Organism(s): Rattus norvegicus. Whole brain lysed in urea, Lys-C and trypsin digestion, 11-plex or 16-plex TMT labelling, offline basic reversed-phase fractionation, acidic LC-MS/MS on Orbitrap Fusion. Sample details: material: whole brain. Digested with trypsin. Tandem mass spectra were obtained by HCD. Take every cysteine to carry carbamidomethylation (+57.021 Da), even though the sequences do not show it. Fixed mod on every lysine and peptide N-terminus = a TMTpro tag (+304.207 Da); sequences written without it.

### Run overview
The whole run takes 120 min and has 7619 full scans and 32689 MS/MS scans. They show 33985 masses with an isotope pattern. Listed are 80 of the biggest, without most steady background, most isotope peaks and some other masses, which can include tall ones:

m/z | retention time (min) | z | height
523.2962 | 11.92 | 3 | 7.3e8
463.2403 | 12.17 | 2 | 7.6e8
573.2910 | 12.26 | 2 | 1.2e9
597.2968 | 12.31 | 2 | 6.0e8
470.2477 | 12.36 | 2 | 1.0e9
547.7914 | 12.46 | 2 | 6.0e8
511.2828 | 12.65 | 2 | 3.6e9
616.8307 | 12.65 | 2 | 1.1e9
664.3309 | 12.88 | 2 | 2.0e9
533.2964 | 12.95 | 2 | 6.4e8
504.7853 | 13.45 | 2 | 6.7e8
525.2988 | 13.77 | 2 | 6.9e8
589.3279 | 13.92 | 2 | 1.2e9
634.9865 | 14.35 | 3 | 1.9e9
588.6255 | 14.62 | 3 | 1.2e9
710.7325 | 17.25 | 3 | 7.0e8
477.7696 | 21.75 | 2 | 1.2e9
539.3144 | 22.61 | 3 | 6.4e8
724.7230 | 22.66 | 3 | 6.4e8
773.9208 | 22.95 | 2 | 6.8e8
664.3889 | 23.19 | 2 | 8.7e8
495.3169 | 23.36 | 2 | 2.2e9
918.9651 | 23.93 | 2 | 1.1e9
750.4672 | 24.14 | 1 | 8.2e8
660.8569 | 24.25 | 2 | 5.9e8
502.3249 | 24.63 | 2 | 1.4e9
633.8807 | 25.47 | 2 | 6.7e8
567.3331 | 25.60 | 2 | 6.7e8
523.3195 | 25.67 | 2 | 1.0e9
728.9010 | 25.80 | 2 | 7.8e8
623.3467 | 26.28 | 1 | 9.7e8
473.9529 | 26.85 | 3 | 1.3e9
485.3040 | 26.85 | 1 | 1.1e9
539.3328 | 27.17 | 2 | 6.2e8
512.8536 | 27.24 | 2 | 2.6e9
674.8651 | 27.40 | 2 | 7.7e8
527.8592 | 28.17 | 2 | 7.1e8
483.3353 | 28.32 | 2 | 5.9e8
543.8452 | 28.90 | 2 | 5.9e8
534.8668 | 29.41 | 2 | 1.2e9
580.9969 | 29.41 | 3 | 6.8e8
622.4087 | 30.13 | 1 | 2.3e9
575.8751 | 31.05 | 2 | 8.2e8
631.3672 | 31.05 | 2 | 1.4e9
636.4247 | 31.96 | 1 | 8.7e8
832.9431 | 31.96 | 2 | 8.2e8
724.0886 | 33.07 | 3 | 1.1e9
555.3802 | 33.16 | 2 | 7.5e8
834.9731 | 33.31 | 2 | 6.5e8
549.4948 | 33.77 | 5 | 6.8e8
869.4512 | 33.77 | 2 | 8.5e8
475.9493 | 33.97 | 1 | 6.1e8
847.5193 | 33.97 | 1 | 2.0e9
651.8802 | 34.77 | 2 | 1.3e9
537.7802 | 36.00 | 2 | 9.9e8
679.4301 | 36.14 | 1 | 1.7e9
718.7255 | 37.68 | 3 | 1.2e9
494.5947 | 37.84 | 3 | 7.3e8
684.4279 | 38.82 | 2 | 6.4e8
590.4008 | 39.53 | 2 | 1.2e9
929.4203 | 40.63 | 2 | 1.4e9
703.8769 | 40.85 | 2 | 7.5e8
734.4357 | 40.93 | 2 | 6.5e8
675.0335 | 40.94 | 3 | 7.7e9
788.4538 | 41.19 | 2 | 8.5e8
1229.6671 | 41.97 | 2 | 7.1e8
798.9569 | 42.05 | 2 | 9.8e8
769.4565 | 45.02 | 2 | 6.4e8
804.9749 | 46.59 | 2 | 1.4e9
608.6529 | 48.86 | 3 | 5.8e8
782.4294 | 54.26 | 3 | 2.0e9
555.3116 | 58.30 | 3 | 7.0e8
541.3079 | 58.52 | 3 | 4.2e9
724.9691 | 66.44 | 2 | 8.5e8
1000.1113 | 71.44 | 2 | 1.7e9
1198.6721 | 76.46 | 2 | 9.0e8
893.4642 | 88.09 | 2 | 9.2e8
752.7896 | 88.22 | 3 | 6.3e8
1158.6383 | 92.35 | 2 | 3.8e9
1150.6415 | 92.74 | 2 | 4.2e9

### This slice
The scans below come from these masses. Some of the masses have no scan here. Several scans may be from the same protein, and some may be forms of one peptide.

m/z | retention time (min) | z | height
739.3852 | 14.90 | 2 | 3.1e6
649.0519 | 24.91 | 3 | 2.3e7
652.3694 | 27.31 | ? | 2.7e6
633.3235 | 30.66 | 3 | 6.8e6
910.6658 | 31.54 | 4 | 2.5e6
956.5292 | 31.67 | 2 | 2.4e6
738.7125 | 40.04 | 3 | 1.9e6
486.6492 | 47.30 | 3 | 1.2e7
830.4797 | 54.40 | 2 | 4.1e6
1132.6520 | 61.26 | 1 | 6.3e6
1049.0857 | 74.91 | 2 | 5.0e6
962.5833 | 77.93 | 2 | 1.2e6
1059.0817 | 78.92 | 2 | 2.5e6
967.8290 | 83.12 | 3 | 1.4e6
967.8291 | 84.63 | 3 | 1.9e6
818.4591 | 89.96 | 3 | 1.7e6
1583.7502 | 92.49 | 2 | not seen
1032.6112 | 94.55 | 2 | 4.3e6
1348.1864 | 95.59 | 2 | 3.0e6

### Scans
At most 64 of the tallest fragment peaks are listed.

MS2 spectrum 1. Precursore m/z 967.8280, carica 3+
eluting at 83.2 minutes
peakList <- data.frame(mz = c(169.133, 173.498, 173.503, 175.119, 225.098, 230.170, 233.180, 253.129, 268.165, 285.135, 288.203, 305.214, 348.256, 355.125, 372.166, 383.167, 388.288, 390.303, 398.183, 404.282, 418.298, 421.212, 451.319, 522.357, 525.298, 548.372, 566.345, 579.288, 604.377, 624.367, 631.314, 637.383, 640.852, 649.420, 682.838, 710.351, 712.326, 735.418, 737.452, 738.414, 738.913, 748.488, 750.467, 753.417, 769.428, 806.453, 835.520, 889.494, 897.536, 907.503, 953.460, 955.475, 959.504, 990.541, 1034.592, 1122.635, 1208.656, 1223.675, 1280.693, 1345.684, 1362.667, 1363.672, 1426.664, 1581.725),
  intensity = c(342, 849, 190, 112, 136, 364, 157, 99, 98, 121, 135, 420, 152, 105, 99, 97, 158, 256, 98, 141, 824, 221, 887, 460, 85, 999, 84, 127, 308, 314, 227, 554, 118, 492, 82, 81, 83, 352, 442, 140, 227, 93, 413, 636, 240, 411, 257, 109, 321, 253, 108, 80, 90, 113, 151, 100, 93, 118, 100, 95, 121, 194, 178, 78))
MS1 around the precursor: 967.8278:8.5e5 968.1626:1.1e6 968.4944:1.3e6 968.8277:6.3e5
Best match: LWMATM[Oxidation]QEDPVASSHFIDAK, 99%
Fragment annotation: 451.319 = y1; 418.298 = b1; 637.383 = y3; 522.357 = y2; 305.214 = whole tag; 750.467 = y4; 806.453 = b4; 735.418 = b3; 897.536 = y5; 604.377 = b2; 390.303 = a1; 907.503 = b5; 738.913 = y11²⁺ isotope; 1363.672 = b9-CH4SO isotope; 1426.664 = b9; 1034.592 = y6; 738.414 = y11²⁺; 579.288 = int PVASSH; 1362.667 = b9-CH4SO; 990.541 = b6-CH4SO; 889.494 = b5-H2O; 372.166 = int SHF; 268.165 = int PVA; 383.167 = int ASSH; 1208.656 = y8

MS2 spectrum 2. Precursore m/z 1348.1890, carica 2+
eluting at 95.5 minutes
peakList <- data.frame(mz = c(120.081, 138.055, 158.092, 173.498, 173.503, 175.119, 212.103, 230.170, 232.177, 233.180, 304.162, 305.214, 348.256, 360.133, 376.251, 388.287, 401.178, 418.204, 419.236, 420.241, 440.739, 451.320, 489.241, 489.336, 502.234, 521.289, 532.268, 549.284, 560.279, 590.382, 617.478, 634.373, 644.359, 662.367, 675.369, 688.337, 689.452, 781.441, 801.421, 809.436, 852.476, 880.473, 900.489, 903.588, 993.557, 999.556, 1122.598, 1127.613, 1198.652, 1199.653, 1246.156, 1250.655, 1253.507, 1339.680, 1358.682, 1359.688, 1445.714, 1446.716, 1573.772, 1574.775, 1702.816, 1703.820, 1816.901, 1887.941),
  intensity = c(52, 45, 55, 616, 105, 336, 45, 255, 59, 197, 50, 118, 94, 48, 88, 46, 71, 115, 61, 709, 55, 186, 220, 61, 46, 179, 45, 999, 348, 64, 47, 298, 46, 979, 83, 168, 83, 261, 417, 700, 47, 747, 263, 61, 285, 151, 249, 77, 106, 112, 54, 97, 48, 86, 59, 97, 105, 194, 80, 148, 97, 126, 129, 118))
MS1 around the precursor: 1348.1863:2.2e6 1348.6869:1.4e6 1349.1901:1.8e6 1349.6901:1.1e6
Best match: DELFALEQSCAQVVLQAANER, 99%
Fragment annotation: 549.284 = b2; 662.367 = b3; 880.473 = b5; 420.241 = b1; 809.436 = b4; 801.421 = y7; 560.279 = y5; 175.119 = y1; 634.373 = a3; 993.557 = b6; 900.489 = y8; 781.441 = a4; 1122.598 = b7; 489.241 = y4; 521.289 = a2; 688.337 = y6; 999.556 = y9; 1574.775 = y14 isotope; 1703.820 = y15 isotope; 305.214 = whole tag; 418.204 = y3; 1199.653 = y11 isotope; 1198.652 = y11; 1445.714 = y13; 1250.655 = b8; 1359.688 = y12 isotope; 1702.816 = y15; 1339.680 = precursor-NH3²⁺; 1573.772 = y14; 1127.613 = y10; 401.178 = y3-NH3; 1358.682 = y12; 158.092 = y1-NH3; 120.081 = Imm-F; 304.162 = y2; 360.133 = int CAQ; 852.476 = a5; 644.359 = b3-H2O

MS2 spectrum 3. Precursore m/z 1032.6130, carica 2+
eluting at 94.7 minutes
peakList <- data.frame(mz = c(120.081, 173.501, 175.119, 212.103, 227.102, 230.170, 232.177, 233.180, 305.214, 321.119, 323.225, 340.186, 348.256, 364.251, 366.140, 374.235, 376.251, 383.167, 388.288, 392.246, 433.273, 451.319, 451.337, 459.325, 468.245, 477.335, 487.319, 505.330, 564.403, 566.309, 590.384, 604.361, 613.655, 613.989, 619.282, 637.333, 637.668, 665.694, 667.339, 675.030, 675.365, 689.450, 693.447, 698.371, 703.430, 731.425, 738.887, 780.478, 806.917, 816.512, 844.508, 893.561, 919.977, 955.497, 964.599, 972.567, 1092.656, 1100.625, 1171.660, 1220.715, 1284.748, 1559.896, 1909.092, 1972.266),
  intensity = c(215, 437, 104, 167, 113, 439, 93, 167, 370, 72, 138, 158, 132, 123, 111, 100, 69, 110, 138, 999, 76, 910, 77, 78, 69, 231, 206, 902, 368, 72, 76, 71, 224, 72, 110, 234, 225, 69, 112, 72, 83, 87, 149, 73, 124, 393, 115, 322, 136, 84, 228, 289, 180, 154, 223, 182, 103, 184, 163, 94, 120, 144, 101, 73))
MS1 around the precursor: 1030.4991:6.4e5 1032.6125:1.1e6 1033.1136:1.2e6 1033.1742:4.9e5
Best match: SLPELQQALSELK, 99%
Fragment annotation: 392.246 = b1; 451.319 = y1; 505.330 = b2; 731.425 = b4; 305.214 = whole tag; 564.403 = y2; 780.478 = y4; 893.561 = y5; 477.335 = a2; 844.508 = b5; 964.599 = y6; 487.319 = b2-H2O; 1100.625 = b7; 972.567 = b6; 1171.660 = b8; 340.186 = int LPE; 693.447 = y3; 1559.896 = y11; 703.430 = a4; 364.251 = a1; 1284.748 = b9; 227.102 = int PE; 667.339 = int PELQQA; 1092.656 = y7; 1220.715 = y8; 816.512 = a5; 468.245 = int PELQ

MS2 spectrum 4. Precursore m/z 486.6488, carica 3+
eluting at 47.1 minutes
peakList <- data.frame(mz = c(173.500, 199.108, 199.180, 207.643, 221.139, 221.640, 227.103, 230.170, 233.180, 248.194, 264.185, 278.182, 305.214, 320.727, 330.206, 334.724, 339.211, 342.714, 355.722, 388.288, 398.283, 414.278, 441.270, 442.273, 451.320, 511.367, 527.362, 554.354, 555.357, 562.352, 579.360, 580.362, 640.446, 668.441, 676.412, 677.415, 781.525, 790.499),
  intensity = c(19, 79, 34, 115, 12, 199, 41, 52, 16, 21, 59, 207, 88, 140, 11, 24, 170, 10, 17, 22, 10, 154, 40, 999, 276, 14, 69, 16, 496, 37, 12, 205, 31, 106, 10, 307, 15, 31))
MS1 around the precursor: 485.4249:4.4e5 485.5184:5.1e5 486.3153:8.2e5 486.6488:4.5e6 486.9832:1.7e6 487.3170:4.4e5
Best match: HLILPEK, 99%
Fragment annotation: 442.273 = b1; 555.357 = b2; 677.415 = y3; 451.320 = y1; 278.182 = b2²⁺; 580.362 = y2; 221.640 = b1²⁺; 339.211 = y3²⁺; 414.278 = a1; 668.441 = b3; 305.214 = whole tag; 199.108 = int PE-CO; 527.362 = a2; 227.103 = int PE; 562.352 = y2-H2O; 640.446 = a3; 790.499 = y4; 334.724 = b3²⁺; 781.525 = b4; 330.206 = y3-H2O²⁺

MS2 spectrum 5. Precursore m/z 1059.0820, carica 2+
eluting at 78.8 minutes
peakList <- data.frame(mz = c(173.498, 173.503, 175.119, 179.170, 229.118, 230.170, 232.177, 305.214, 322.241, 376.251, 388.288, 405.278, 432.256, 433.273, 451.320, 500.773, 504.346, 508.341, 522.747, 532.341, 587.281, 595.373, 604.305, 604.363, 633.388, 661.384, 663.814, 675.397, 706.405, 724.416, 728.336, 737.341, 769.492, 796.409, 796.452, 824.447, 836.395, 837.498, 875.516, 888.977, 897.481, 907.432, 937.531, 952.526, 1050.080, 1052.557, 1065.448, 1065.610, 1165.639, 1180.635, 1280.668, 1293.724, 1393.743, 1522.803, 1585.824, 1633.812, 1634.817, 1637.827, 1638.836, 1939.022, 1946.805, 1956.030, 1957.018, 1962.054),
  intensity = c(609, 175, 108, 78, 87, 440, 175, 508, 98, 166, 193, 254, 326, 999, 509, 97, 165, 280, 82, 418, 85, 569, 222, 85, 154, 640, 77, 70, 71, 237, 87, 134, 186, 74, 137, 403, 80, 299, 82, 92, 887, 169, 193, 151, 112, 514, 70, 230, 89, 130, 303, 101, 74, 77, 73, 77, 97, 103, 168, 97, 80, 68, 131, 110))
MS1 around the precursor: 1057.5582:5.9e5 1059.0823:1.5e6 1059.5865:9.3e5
Best match: QVEYLDLDLESGK, 99%
Fragment annotation: 433.273 = b1; 661.384 = b3; 595.373 = y3; 1052.557 = b6; 451.320 = y1; 305.214 = whole tag; 532.341 = b2; 824.447 = b4; 1280.668 = b8; 837.498 = y5; 508.341 = y2; 405.278 = a1; 724.416 = y4; 1065.610 = y7; 937.531 = b5; 504.346 = a2; 633.388 = a3; 952.526 = y6; 796.452 = a4; 1180.635 = y8; 1050.080 = precursor-H2O²⁺; 1293.724 = y9; 1165.639 = b7; 229.118 = int VE; 1522.803 = b10; 1393.743 = b9; 1585.824 = y11; 706.405 = y4-H2O

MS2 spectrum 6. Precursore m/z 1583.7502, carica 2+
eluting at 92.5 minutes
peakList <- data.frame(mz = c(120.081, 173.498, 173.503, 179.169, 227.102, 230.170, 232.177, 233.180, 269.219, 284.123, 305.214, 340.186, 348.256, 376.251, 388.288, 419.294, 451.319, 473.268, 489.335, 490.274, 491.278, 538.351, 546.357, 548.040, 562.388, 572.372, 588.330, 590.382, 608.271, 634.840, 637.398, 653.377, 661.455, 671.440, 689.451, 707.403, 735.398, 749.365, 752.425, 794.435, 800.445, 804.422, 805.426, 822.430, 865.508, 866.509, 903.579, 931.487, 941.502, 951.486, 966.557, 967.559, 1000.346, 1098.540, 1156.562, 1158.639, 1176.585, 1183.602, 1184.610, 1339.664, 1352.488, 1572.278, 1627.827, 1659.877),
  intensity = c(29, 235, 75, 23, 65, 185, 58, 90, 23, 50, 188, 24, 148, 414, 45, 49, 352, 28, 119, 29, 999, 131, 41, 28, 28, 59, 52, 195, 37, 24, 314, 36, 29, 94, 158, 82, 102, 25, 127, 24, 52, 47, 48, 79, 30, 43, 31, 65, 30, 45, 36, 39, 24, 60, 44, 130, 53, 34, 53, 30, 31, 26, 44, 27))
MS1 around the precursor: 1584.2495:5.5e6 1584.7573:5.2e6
Best match: ADPFSFEGPEIVDCDGCTIDWK, 99%
Fragment annotation: 491.278 = b2; 376.251 = b1; 451.319 = y1; 637.398 = y2; 305.214 = whole tag; 348.256 = a1; 752.425 = y3; 735.398 = b4; 707.403 = a4; 822.430 = b5; 227.102 = int PE; 1098.540 = b7; 588.330 = b3; 284.123 = int EGP; 805.426 = b5-H2O isotope; 804.422 = b5-H2O; 951.486 = b6-H2O; 967.559 = y5 isotope; 608.271 = int PFSFE; 966.557 = y5; 1183.602 = y7; 865.508 = y4; 120.081 = Imm-F; 473.268 = b2-H2O; 794.435 = a5; 340.186 = int PEI

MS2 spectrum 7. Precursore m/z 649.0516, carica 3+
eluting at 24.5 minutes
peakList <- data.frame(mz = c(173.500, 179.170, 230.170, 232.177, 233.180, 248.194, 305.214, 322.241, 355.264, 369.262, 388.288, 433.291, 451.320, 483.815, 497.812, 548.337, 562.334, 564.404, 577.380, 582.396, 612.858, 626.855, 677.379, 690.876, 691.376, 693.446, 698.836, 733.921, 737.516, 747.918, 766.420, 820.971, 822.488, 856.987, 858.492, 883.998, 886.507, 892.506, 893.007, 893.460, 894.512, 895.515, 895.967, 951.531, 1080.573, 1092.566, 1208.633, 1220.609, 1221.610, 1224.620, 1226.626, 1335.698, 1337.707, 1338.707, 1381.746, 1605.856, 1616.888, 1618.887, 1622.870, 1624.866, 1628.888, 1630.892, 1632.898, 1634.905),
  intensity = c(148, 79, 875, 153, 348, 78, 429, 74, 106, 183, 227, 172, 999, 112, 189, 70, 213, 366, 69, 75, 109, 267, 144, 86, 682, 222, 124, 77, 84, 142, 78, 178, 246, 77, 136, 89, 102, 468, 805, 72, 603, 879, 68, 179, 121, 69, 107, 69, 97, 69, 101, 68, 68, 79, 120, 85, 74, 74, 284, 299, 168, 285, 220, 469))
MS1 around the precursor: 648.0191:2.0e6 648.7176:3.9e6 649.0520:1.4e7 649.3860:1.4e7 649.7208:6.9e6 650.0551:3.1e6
Best match: KQEEEEIK, 85%; KQEEEELK, 15%
Fragment annotation, assuming the first: 451.320 = y1; 691.376 = b6²⁺; 305.214 = whole tag; 564.404 = y2; 626.855 = b5²⁺; 822.488 = y4; 693.446 = y3; 562.334 = b4²⁺; 497.812 = b3²⁺; 369.262 = b1²⁺; 951.531 = y5; 433.291 = b2²⁺; 747.918 = b7²⁺; 1080.573 = y6; 1381.746 = b6; 1208.633 = y7; 737.516 = b1

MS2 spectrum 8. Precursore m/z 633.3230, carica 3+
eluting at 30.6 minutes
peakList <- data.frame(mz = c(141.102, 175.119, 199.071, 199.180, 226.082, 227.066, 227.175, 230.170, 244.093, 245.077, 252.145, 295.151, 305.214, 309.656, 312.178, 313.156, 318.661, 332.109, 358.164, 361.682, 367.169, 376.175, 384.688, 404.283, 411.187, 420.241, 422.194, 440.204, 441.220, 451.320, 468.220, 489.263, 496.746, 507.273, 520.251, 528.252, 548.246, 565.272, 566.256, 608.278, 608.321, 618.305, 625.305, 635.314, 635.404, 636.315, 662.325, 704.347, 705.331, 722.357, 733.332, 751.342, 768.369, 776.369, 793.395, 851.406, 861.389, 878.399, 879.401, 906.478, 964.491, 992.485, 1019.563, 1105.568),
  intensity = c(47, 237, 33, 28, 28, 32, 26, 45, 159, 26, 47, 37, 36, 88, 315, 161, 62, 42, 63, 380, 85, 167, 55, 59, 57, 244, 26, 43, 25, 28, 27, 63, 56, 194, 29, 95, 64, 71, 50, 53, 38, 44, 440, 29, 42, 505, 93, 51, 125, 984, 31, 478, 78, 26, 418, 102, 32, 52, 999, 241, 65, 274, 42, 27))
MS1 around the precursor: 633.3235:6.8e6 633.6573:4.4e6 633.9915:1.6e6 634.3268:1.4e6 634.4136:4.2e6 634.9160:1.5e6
Best match: DSEDQLLAPPSEHR, 99%
Fragment annotation: 879.401 = b5; 722.357 = y6; 636.315 = b3; 751.342 = b4; 625.305 = y5; 793.395 = y7; 361.682 = y6²⁺; 312.178 = y2; 992.485 = b6; 420.241 = b1; 906.478 = y8; 175.119 = y1; 507.273 = b2; 313.156 = y5²⁺; 244.093 = int DQ; 705.331 = y6-NH3; 851.406 = a5; 528.252 = y4; 964.491 = a6; 548.246 = int PPSEH; 489.263 = b2-H2O; 411.187 = int PPSE; 608.278 = y5-NH3; 704.347 = y6-H2O; 618.305 = b3-H2O; 1019.563 = y9; 332.109 = int SED; 608.321 = a3; 295.151 = y2-NH3; 305.214 = whole tag; 227.066 = int ED-H2O; 861.389 = b5-H2O; 733.332 = b4-H2O; 199.180 = int LL-CO; 1105.568 = b7; 245.077 = int ED; 227.175 = int LL; 776.369 = y7-NH3; 441.220 = y3

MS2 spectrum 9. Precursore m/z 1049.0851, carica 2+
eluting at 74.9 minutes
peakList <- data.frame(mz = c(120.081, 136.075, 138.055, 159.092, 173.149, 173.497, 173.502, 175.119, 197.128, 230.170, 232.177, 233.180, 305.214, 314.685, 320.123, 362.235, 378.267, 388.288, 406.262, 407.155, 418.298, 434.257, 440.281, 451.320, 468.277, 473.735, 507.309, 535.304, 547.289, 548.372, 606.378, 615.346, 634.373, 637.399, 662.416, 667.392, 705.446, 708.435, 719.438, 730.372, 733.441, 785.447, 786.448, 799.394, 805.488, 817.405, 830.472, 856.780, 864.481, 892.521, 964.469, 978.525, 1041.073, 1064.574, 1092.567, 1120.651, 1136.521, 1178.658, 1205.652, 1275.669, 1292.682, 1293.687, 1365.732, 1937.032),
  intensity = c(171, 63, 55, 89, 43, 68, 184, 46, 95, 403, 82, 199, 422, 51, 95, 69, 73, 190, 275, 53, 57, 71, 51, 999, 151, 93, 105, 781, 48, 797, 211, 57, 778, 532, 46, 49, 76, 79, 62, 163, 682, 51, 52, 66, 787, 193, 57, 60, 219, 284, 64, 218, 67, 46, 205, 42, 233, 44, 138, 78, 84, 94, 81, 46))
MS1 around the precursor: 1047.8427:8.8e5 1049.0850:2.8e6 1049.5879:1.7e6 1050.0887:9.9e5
Best match: TEVVMNNLSPAWK, 99%
Fragment annotation: 451.320 = y1; 805.488 = y4; 535.304 = b2; 634.373 = b3; 733.441 = b4; 637.399 = y2; 305.214 = whole tag; 892.521 = y5; 406.262 = b1; 864.481 = b5; 978.525 = b6; 606.378 = a3; 1092.567 = b7; 1205.652 = b8; 507.309 = a2; 1293.687 = b9 isotope; 159.092 = Imm-W; 1292.682 = b9; 708.435 = y3; 705.446 = a4; 378.267 = a1; 1064.574 = a7

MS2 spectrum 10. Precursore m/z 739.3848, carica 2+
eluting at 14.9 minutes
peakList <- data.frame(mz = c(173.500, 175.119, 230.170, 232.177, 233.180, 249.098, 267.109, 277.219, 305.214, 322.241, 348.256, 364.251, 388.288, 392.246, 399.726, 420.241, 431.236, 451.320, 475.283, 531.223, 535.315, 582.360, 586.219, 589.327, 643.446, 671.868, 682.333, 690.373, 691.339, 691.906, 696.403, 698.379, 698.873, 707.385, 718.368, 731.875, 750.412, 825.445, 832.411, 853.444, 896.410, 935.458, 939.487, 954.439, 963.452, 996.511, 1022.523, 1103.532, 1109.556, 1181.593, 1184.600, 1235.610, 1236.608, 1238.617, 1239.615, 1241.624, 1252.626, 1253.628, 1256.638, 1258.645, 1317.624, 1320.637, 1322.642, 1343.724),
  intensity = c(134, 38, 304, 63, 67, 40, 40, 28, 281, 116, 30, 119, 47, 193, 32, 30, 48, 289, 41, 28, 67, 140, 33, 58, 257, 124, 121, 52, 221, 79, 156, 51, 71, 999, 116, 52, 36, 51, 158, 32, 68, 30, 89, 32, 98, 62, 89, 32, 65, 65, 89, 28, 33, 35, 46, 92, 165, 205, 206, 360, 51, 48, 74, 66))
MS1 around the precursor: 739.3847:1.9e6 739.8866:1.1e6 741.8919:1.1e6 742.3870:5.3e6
Best match: SM[Oxidation]NENMK, 99%
Fragment annotation: 707.385 = precursor-CH4SO²⁺; 451.320 = y1; 305.214 = whole tag; 392.246 = b1; 832.411 = b5-CH4SO; 696.403 = y3; 582.360 = y2; 364.251 = a1; 718.368 = b4-CH4SO; 963.452 = b6-CH4SO; 1022.523 = y6-CH4SO; 939.487 = y5; 896.410 = b5; 589.327 = b3-CH4SO; 825.445 = y4; 475.283 = b2-CH4SO

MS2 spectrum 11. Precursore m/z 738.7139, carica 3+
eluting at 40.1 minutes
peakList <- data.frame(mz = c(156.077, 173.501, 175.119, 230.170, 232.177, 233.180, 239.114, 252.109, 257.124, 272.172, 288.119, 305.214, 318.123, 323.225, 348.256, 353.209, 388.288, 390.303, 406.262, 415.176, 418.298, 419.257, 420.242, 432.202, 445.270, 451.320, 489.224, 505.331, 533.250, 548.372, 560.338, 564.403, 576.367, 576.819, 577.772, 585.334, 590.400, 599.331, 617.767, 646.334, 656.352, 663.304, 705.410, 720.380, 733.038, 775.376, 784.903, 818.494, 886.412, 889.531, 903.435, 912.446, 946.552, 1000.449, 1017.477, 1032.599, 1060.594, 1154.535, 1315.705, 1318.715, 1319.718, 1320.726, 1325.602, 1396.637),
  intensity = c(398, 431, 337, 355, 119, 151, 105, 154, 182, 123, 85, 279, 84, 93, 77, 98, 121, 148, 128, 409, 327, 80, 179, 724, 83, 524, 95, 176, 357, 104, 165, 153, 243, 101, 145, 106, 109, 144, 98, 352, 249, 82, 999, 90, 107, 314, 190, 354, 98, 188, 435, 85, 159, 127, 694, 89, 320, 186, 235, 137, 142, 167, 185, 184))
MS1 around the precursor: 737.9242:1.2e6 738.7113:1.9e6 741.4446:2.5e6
Best match: LSAELAGNHNQELTPCR, 99%
Fragment annotation: 705.410 = b4; 432.202 = y3; 1017.477 = y8; 903.435 = y7; 415.176 = y3-NH3; 533.250 = y4; 818.494 = b5; 646.334 = y5; 175.119 = y1; 418.298 = b1; 1060.594 = b8; 775.376 = y6; 305.214 = whole tag; 656.352 = b10²⁺; 576.367 = b3; 784.903 = b12²⁺; 889.531 = b6; 1154.535 = y9; 1325.602 = y11; 1396.637 = y12; 505.331 = b2; 946.552 = b7; 252.109 = int NH; 390.303 = a1; 577.772 = y9²⁺; 599.331 = b9²⁺; 1000.449 = y8-NH3; 733.038 = precursor-NH3³⁺; 548.372 = a3; 886.412 = y7-NH3; 720.380 = b11²⁺; 1032.599 = a8; 288.119 = int SAE; 318.123 = y2-NH3; 663.304 = y11²⁺

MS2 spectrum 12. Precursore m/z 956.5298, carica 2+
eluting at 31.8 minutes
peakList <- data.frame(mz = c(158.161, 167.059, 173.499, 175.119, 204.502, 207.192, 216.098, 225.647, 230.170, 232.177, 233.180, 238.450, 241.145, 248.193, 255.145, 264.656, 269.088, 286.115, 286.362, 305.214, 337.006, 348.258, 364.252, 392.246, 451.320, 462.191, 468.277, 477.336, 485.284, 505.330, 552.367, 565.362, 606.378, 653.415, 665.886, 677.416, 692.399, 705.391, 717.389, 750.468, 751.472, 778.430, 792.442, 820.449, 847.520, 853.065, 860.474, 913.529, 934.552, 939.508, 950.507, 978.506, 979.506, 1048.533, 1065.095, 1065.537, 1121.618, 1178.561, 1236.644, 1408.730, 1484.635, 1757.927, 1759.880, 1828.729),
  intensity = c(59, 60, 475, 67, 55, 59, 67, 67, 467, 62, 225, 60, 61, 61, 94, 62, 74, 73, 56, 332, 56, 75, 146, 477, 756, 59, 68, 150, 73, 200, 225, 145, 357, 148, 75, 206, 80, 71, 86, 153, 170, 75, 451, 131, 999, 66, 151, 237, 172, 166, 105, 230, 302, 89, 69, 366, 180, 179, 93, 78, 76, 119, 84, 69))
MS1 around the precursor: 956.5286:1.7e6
Best match: SITADGESPPTTK, 99%
Fragment annotation: 847.520 = y5; 451.320 = y1; 392.246 = b1; 792.442 = b5; 1065.537 = b8; 606.378 = b3; 305.214 = whole tag; 978.506 = b7; 552.367 = y2; 677.416 = b4; 505.330 = b2; 934.552 = y6; 750.468 = y4; 477.336 = a2; 653.415 = y3; 364.252 = a1; 950.507 = a7

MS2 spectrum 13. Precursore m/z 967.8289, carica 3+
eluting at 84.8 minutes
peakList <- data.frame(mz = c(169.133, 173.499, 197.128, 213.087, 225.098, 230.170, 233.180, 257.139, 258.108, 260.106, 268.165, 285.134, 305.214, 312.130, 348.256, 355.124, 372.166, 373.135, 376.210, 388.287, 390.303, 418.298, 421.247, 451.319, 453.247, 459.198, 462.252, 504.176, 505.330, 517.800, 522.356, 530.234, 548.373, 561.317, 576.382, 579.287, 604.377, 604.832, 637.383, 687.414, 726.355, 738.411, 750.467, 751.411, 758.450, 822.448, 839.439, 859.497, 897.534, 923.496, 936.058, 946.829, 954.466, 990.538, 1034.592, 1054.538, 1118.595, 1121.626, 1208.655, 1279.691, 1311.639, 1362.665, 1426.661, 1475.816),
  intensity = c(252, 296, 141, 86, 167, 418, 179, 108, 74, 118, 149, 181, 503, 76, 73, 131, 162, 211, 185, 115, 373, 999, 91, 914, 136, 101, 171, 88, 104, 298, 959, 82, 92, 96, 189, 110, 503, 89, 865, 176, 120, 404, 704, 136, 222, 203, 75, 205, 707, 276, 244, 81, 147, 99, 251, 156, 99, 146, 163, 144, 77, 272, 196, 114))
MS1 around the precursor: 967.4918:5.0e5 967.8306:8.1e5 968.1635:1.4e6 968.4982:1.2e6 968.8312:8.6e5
Same precursor as scan 1, but 2 min later. A modification may sit on another residue here, which would move the fragments between the two sites. Shared peaks include scan 1's y1, y2, y3, y4, y5, y6, y8 and y11²⁺.
Best match: LWM[Oxidation]ATMQEDPVASSHFIDAK, 99%
Fragment annotation: 418.298 = b1; 522.356 = y2; 451.319 = y1; 637.383 = y3; 897.534 = y5; 750.467 = y4; 604.377 = b2; 305.214 = whole tag; 738.411 = y11²⁺; 390.303 = a1; 517.800 = y6²⁺; 923.496 = b5; 1362.665 = b9-CH4SO; 169.133 = int PV-CO; 1034.592 = y6; 758.450 = b4-CH4SO; 373.135 = int QED; 859.497 = b5-CH4SO; 822.448 = b4; 1426.661 = b9; 576.382 = a2; 285.134 = int HF; 687.414 = b3-CH4SO; 225.098 = int SH; 1208.655 = y8; 372.166 = int SHF; 1054.538 = b6; 268.165 = int PVA; 1121.626 = y7; 1279.691 = y9; 197.128 = int PV; 751.411 = b3; 355.124 = int QED-H2O; 260.106 = int MQ; 1475.816 = y11; 579.287 = int PVASSH; 257.139 = int HF-CO; 505.330 = y2-NH3; 459.198 = int SSHF; 990.538 = b6-CH4SO; 1118.595 = b7-CH4SO; 561.317 = y7²⁺; 604.832 = y8²⁺; 504.176 = int MQED; 213.087 = int DP; 1311.639 = b8; 312.130 = int SSH; 258.108 = int QE

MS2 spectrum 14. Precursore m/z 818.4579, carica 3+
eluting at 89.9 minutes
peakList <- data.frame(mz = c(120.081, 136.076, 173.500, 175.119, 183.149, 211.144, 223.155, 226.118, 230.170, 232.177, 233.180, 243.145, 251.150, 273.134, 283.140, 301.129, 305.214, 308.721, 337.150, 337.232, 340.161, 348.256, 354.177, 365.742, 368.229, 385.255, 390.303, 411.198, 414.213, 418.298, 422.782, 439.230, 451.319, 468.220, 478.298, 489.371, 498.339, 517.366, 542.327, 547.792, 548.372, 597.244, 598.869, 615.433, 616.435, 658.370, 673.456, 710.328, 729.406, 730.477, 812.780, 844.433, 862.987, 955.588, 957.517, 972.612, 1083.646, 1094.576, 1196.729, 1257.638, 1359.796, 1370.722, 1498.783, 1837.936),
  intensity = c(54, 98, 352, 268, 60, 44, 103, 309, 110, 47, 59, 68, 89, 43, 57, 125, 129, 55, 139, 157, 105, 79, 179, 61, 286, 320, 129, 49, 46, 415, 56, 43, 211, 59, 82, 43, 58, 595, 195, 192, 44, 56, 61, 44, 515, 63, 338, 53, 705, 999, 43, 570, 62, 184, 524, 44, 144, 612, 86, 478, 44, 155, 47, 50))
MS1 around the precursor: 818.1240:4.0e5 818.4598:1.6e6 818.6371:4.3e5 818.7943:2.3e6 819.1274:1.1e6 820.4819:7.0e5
Best match: LVVGGPQQLYHLDACIPLR, 99%
Fragment annotation: 730.477 = b5; 729.406 = y6; 1094.576 = y9; 517.366 = b2; 844.433 = y7; 957.517 = y8; 616.435 = b3; 1257.638 = y10; 418.298 = b1; 673.456 = b4; 385.255 = y3; 226.118 = int PQ; 368.229 = y3-NH3; 175.119 = y1; 547.792 = y9²⁺; 955.588 = b7; 354.177 = int PQQ; 1370.722 = y11; 1083.646 = b8; 390.303 = a1; 305.214 = whole tag; 301.129 = int YH; 340.161 = int GGPQ; 223.155 = int HL-CO; 136.076 = Imm-Y; 251.150 = int HL; 1196.729 = b9; 658.370 = y5; 862.987 = b13²⁺; 183.149 = int IP-CO; 498.339 = y4; 283.140 = int GPQ; 1837.936 = y16; 411.198 = int GPQQ; 1498.783 = y12; 414.213 = int LYH; 211.144 = int IP; 1359.796 = b10; 489.371 = a2; 273.134 = int YH-CO; 812.780 = precursor-NH3³⁺

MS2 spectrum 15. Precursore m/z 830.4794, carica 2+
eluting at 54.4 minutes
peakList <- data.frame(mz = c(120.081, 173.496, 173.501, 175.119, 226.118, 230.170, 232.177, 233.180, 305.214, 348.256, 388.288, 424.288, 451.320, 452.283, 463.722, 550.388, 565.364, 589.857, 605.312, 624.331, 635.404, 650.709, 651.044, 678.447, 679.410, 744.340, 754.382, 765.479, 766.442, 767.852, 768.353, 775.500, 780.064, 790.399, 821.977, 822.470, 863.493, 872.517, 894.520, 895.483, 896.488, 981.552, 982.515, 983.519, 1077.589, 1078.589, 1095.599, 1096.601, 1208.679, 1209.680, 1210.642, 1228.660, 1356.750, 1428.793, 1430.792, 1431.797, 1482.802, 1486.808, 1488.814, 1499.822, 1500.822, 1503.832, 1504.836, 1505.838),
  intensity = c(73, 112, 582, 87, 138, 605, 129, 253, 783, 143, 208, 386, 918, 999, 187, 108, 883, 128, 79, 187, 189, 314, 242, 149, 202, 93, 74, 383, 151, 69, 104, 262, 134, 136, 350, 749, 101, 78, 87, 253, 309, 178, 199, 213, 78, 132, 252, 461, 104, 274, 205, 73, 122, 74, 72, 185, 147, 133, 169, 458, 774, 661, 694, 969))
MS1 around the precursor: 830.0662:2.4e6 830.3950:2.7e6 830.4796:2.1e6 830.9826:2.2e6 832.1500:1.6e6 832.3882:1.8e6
Best match: FLNSESINK, 99%
Fragment annotation: 452.283 = b1; 451.320 = y1; 565.364 = b2; 305.214 = whole tag; 424.288 = a1; 765.479 = y4; 895.483 = b5; 1095.599 = b7; 983.519 = b6 isotope; 679.410 = b3; 982.515 = b6; 981.552 = y6; 766.442 = b4; 678.447 = y3; 1208.679 = y8; 894.520 = y5; 1077.589 = b7-H2O; 120.081 = Imm-F

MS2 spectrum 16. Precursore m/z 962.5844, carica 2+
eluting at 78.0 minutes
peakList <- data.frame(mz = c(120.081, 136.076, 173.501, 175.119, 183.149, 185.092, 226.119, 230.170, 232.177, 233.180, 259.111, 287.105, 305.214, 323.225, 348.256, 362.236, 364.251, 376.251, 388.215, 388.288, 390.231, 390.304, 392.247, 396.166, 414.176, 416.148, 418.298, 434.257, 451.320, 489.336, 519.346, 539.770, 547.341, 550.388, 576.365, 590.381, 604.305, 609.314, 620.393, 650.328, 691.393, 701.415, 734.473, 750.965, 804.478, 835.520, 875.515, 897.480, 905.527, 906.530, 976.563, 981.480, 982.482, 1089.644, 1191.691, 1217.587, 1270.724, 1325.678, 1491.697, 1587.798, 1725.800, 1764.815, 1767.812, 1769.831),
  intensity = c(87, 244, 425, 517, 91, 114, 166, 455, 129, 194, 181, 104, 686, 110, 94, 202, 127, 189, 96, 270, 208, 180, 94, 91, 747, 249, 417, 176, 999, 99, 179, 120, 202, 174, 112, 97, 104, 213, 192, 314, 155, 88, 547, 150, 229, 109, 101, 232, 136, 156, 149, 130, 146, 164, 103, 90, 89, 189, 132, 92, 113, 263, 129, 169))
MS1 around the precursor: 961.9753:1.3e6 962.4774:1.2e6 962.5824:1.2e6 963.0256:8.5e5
Best match: LESGLTALTPSVK, 99%
Fragment annotation: 451.320 = y1; 305.214 = whole tag; 734.473 = y4; 418.298 = b1; 804.478 = b5; 547.341 = b2; 620.393 = y3-NH3; 390.304 = a1; 519.346 = a2; 550.388 = y2; 1089.644 = b8; 906.530 = b6 isotope; 691.393 = b4; 976.563 = b7; 905.527 = b6; 835.520 = y5

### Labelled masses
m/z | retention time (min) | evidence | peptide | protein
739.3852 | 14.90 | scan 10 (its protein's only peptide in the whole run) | SM[Oxidation]NENMK | Plgrkt (rests on one peptide)
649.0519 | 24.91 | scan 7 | KQEEEEIK | Iqsec2
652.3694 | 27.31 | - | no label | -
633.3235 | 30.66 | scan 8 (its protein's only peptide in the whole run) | DSEDQLLAPPSEHR | Epb41l1 (or a close relative) (rests on one peptide)
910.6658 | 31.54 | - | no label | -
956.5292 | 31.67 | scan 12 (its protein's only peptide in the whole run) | SITADGESPPTTK | Cacna1c (rests on one peptide)
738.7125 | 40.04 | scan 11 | LSAELAGNHNQELTPCR | Kcnk2
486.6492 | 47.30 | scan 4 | HLILPEK | Snrnp200
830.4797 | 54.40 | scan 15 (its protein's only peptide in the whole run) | FLNSESINK | Erbin (rests on one peptide)
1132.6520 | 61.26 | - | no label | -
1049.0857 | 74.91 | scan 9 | TEVVMNNLSPAWK | Cpne4
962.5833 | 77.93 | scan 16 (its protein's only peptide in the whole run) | LESGLTALTPSVK | Arhgef40 (rests on one peptide)
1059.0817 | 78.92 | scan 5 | QVEYLDLDLESGK | Gab1
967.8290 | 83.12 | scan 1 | LWMATM[Oxidation]QEDPVASSHFIDAK | Gsto1
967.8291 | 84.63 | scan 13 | LWM[Oxidation]ATMQEDPVASSHFIDAK | Gsto1
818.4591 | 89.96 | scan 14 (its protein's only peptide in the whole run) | LVVGGPQQLYHLDACIPLR | Pih1d1 (rests on one peptide)
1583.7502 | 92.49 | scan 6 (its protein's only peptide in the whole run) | ADPFSFEGPEIVDCDGCTIDWK | Nap1l4 (rests on one peptide)
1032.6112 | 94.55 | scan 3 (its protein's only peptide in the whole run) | SLPELQQALSELK | Sarm1 (rests on one peptide)
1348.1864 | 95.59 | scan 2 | DELFALEQSCAQVVLQAANER | Fscn1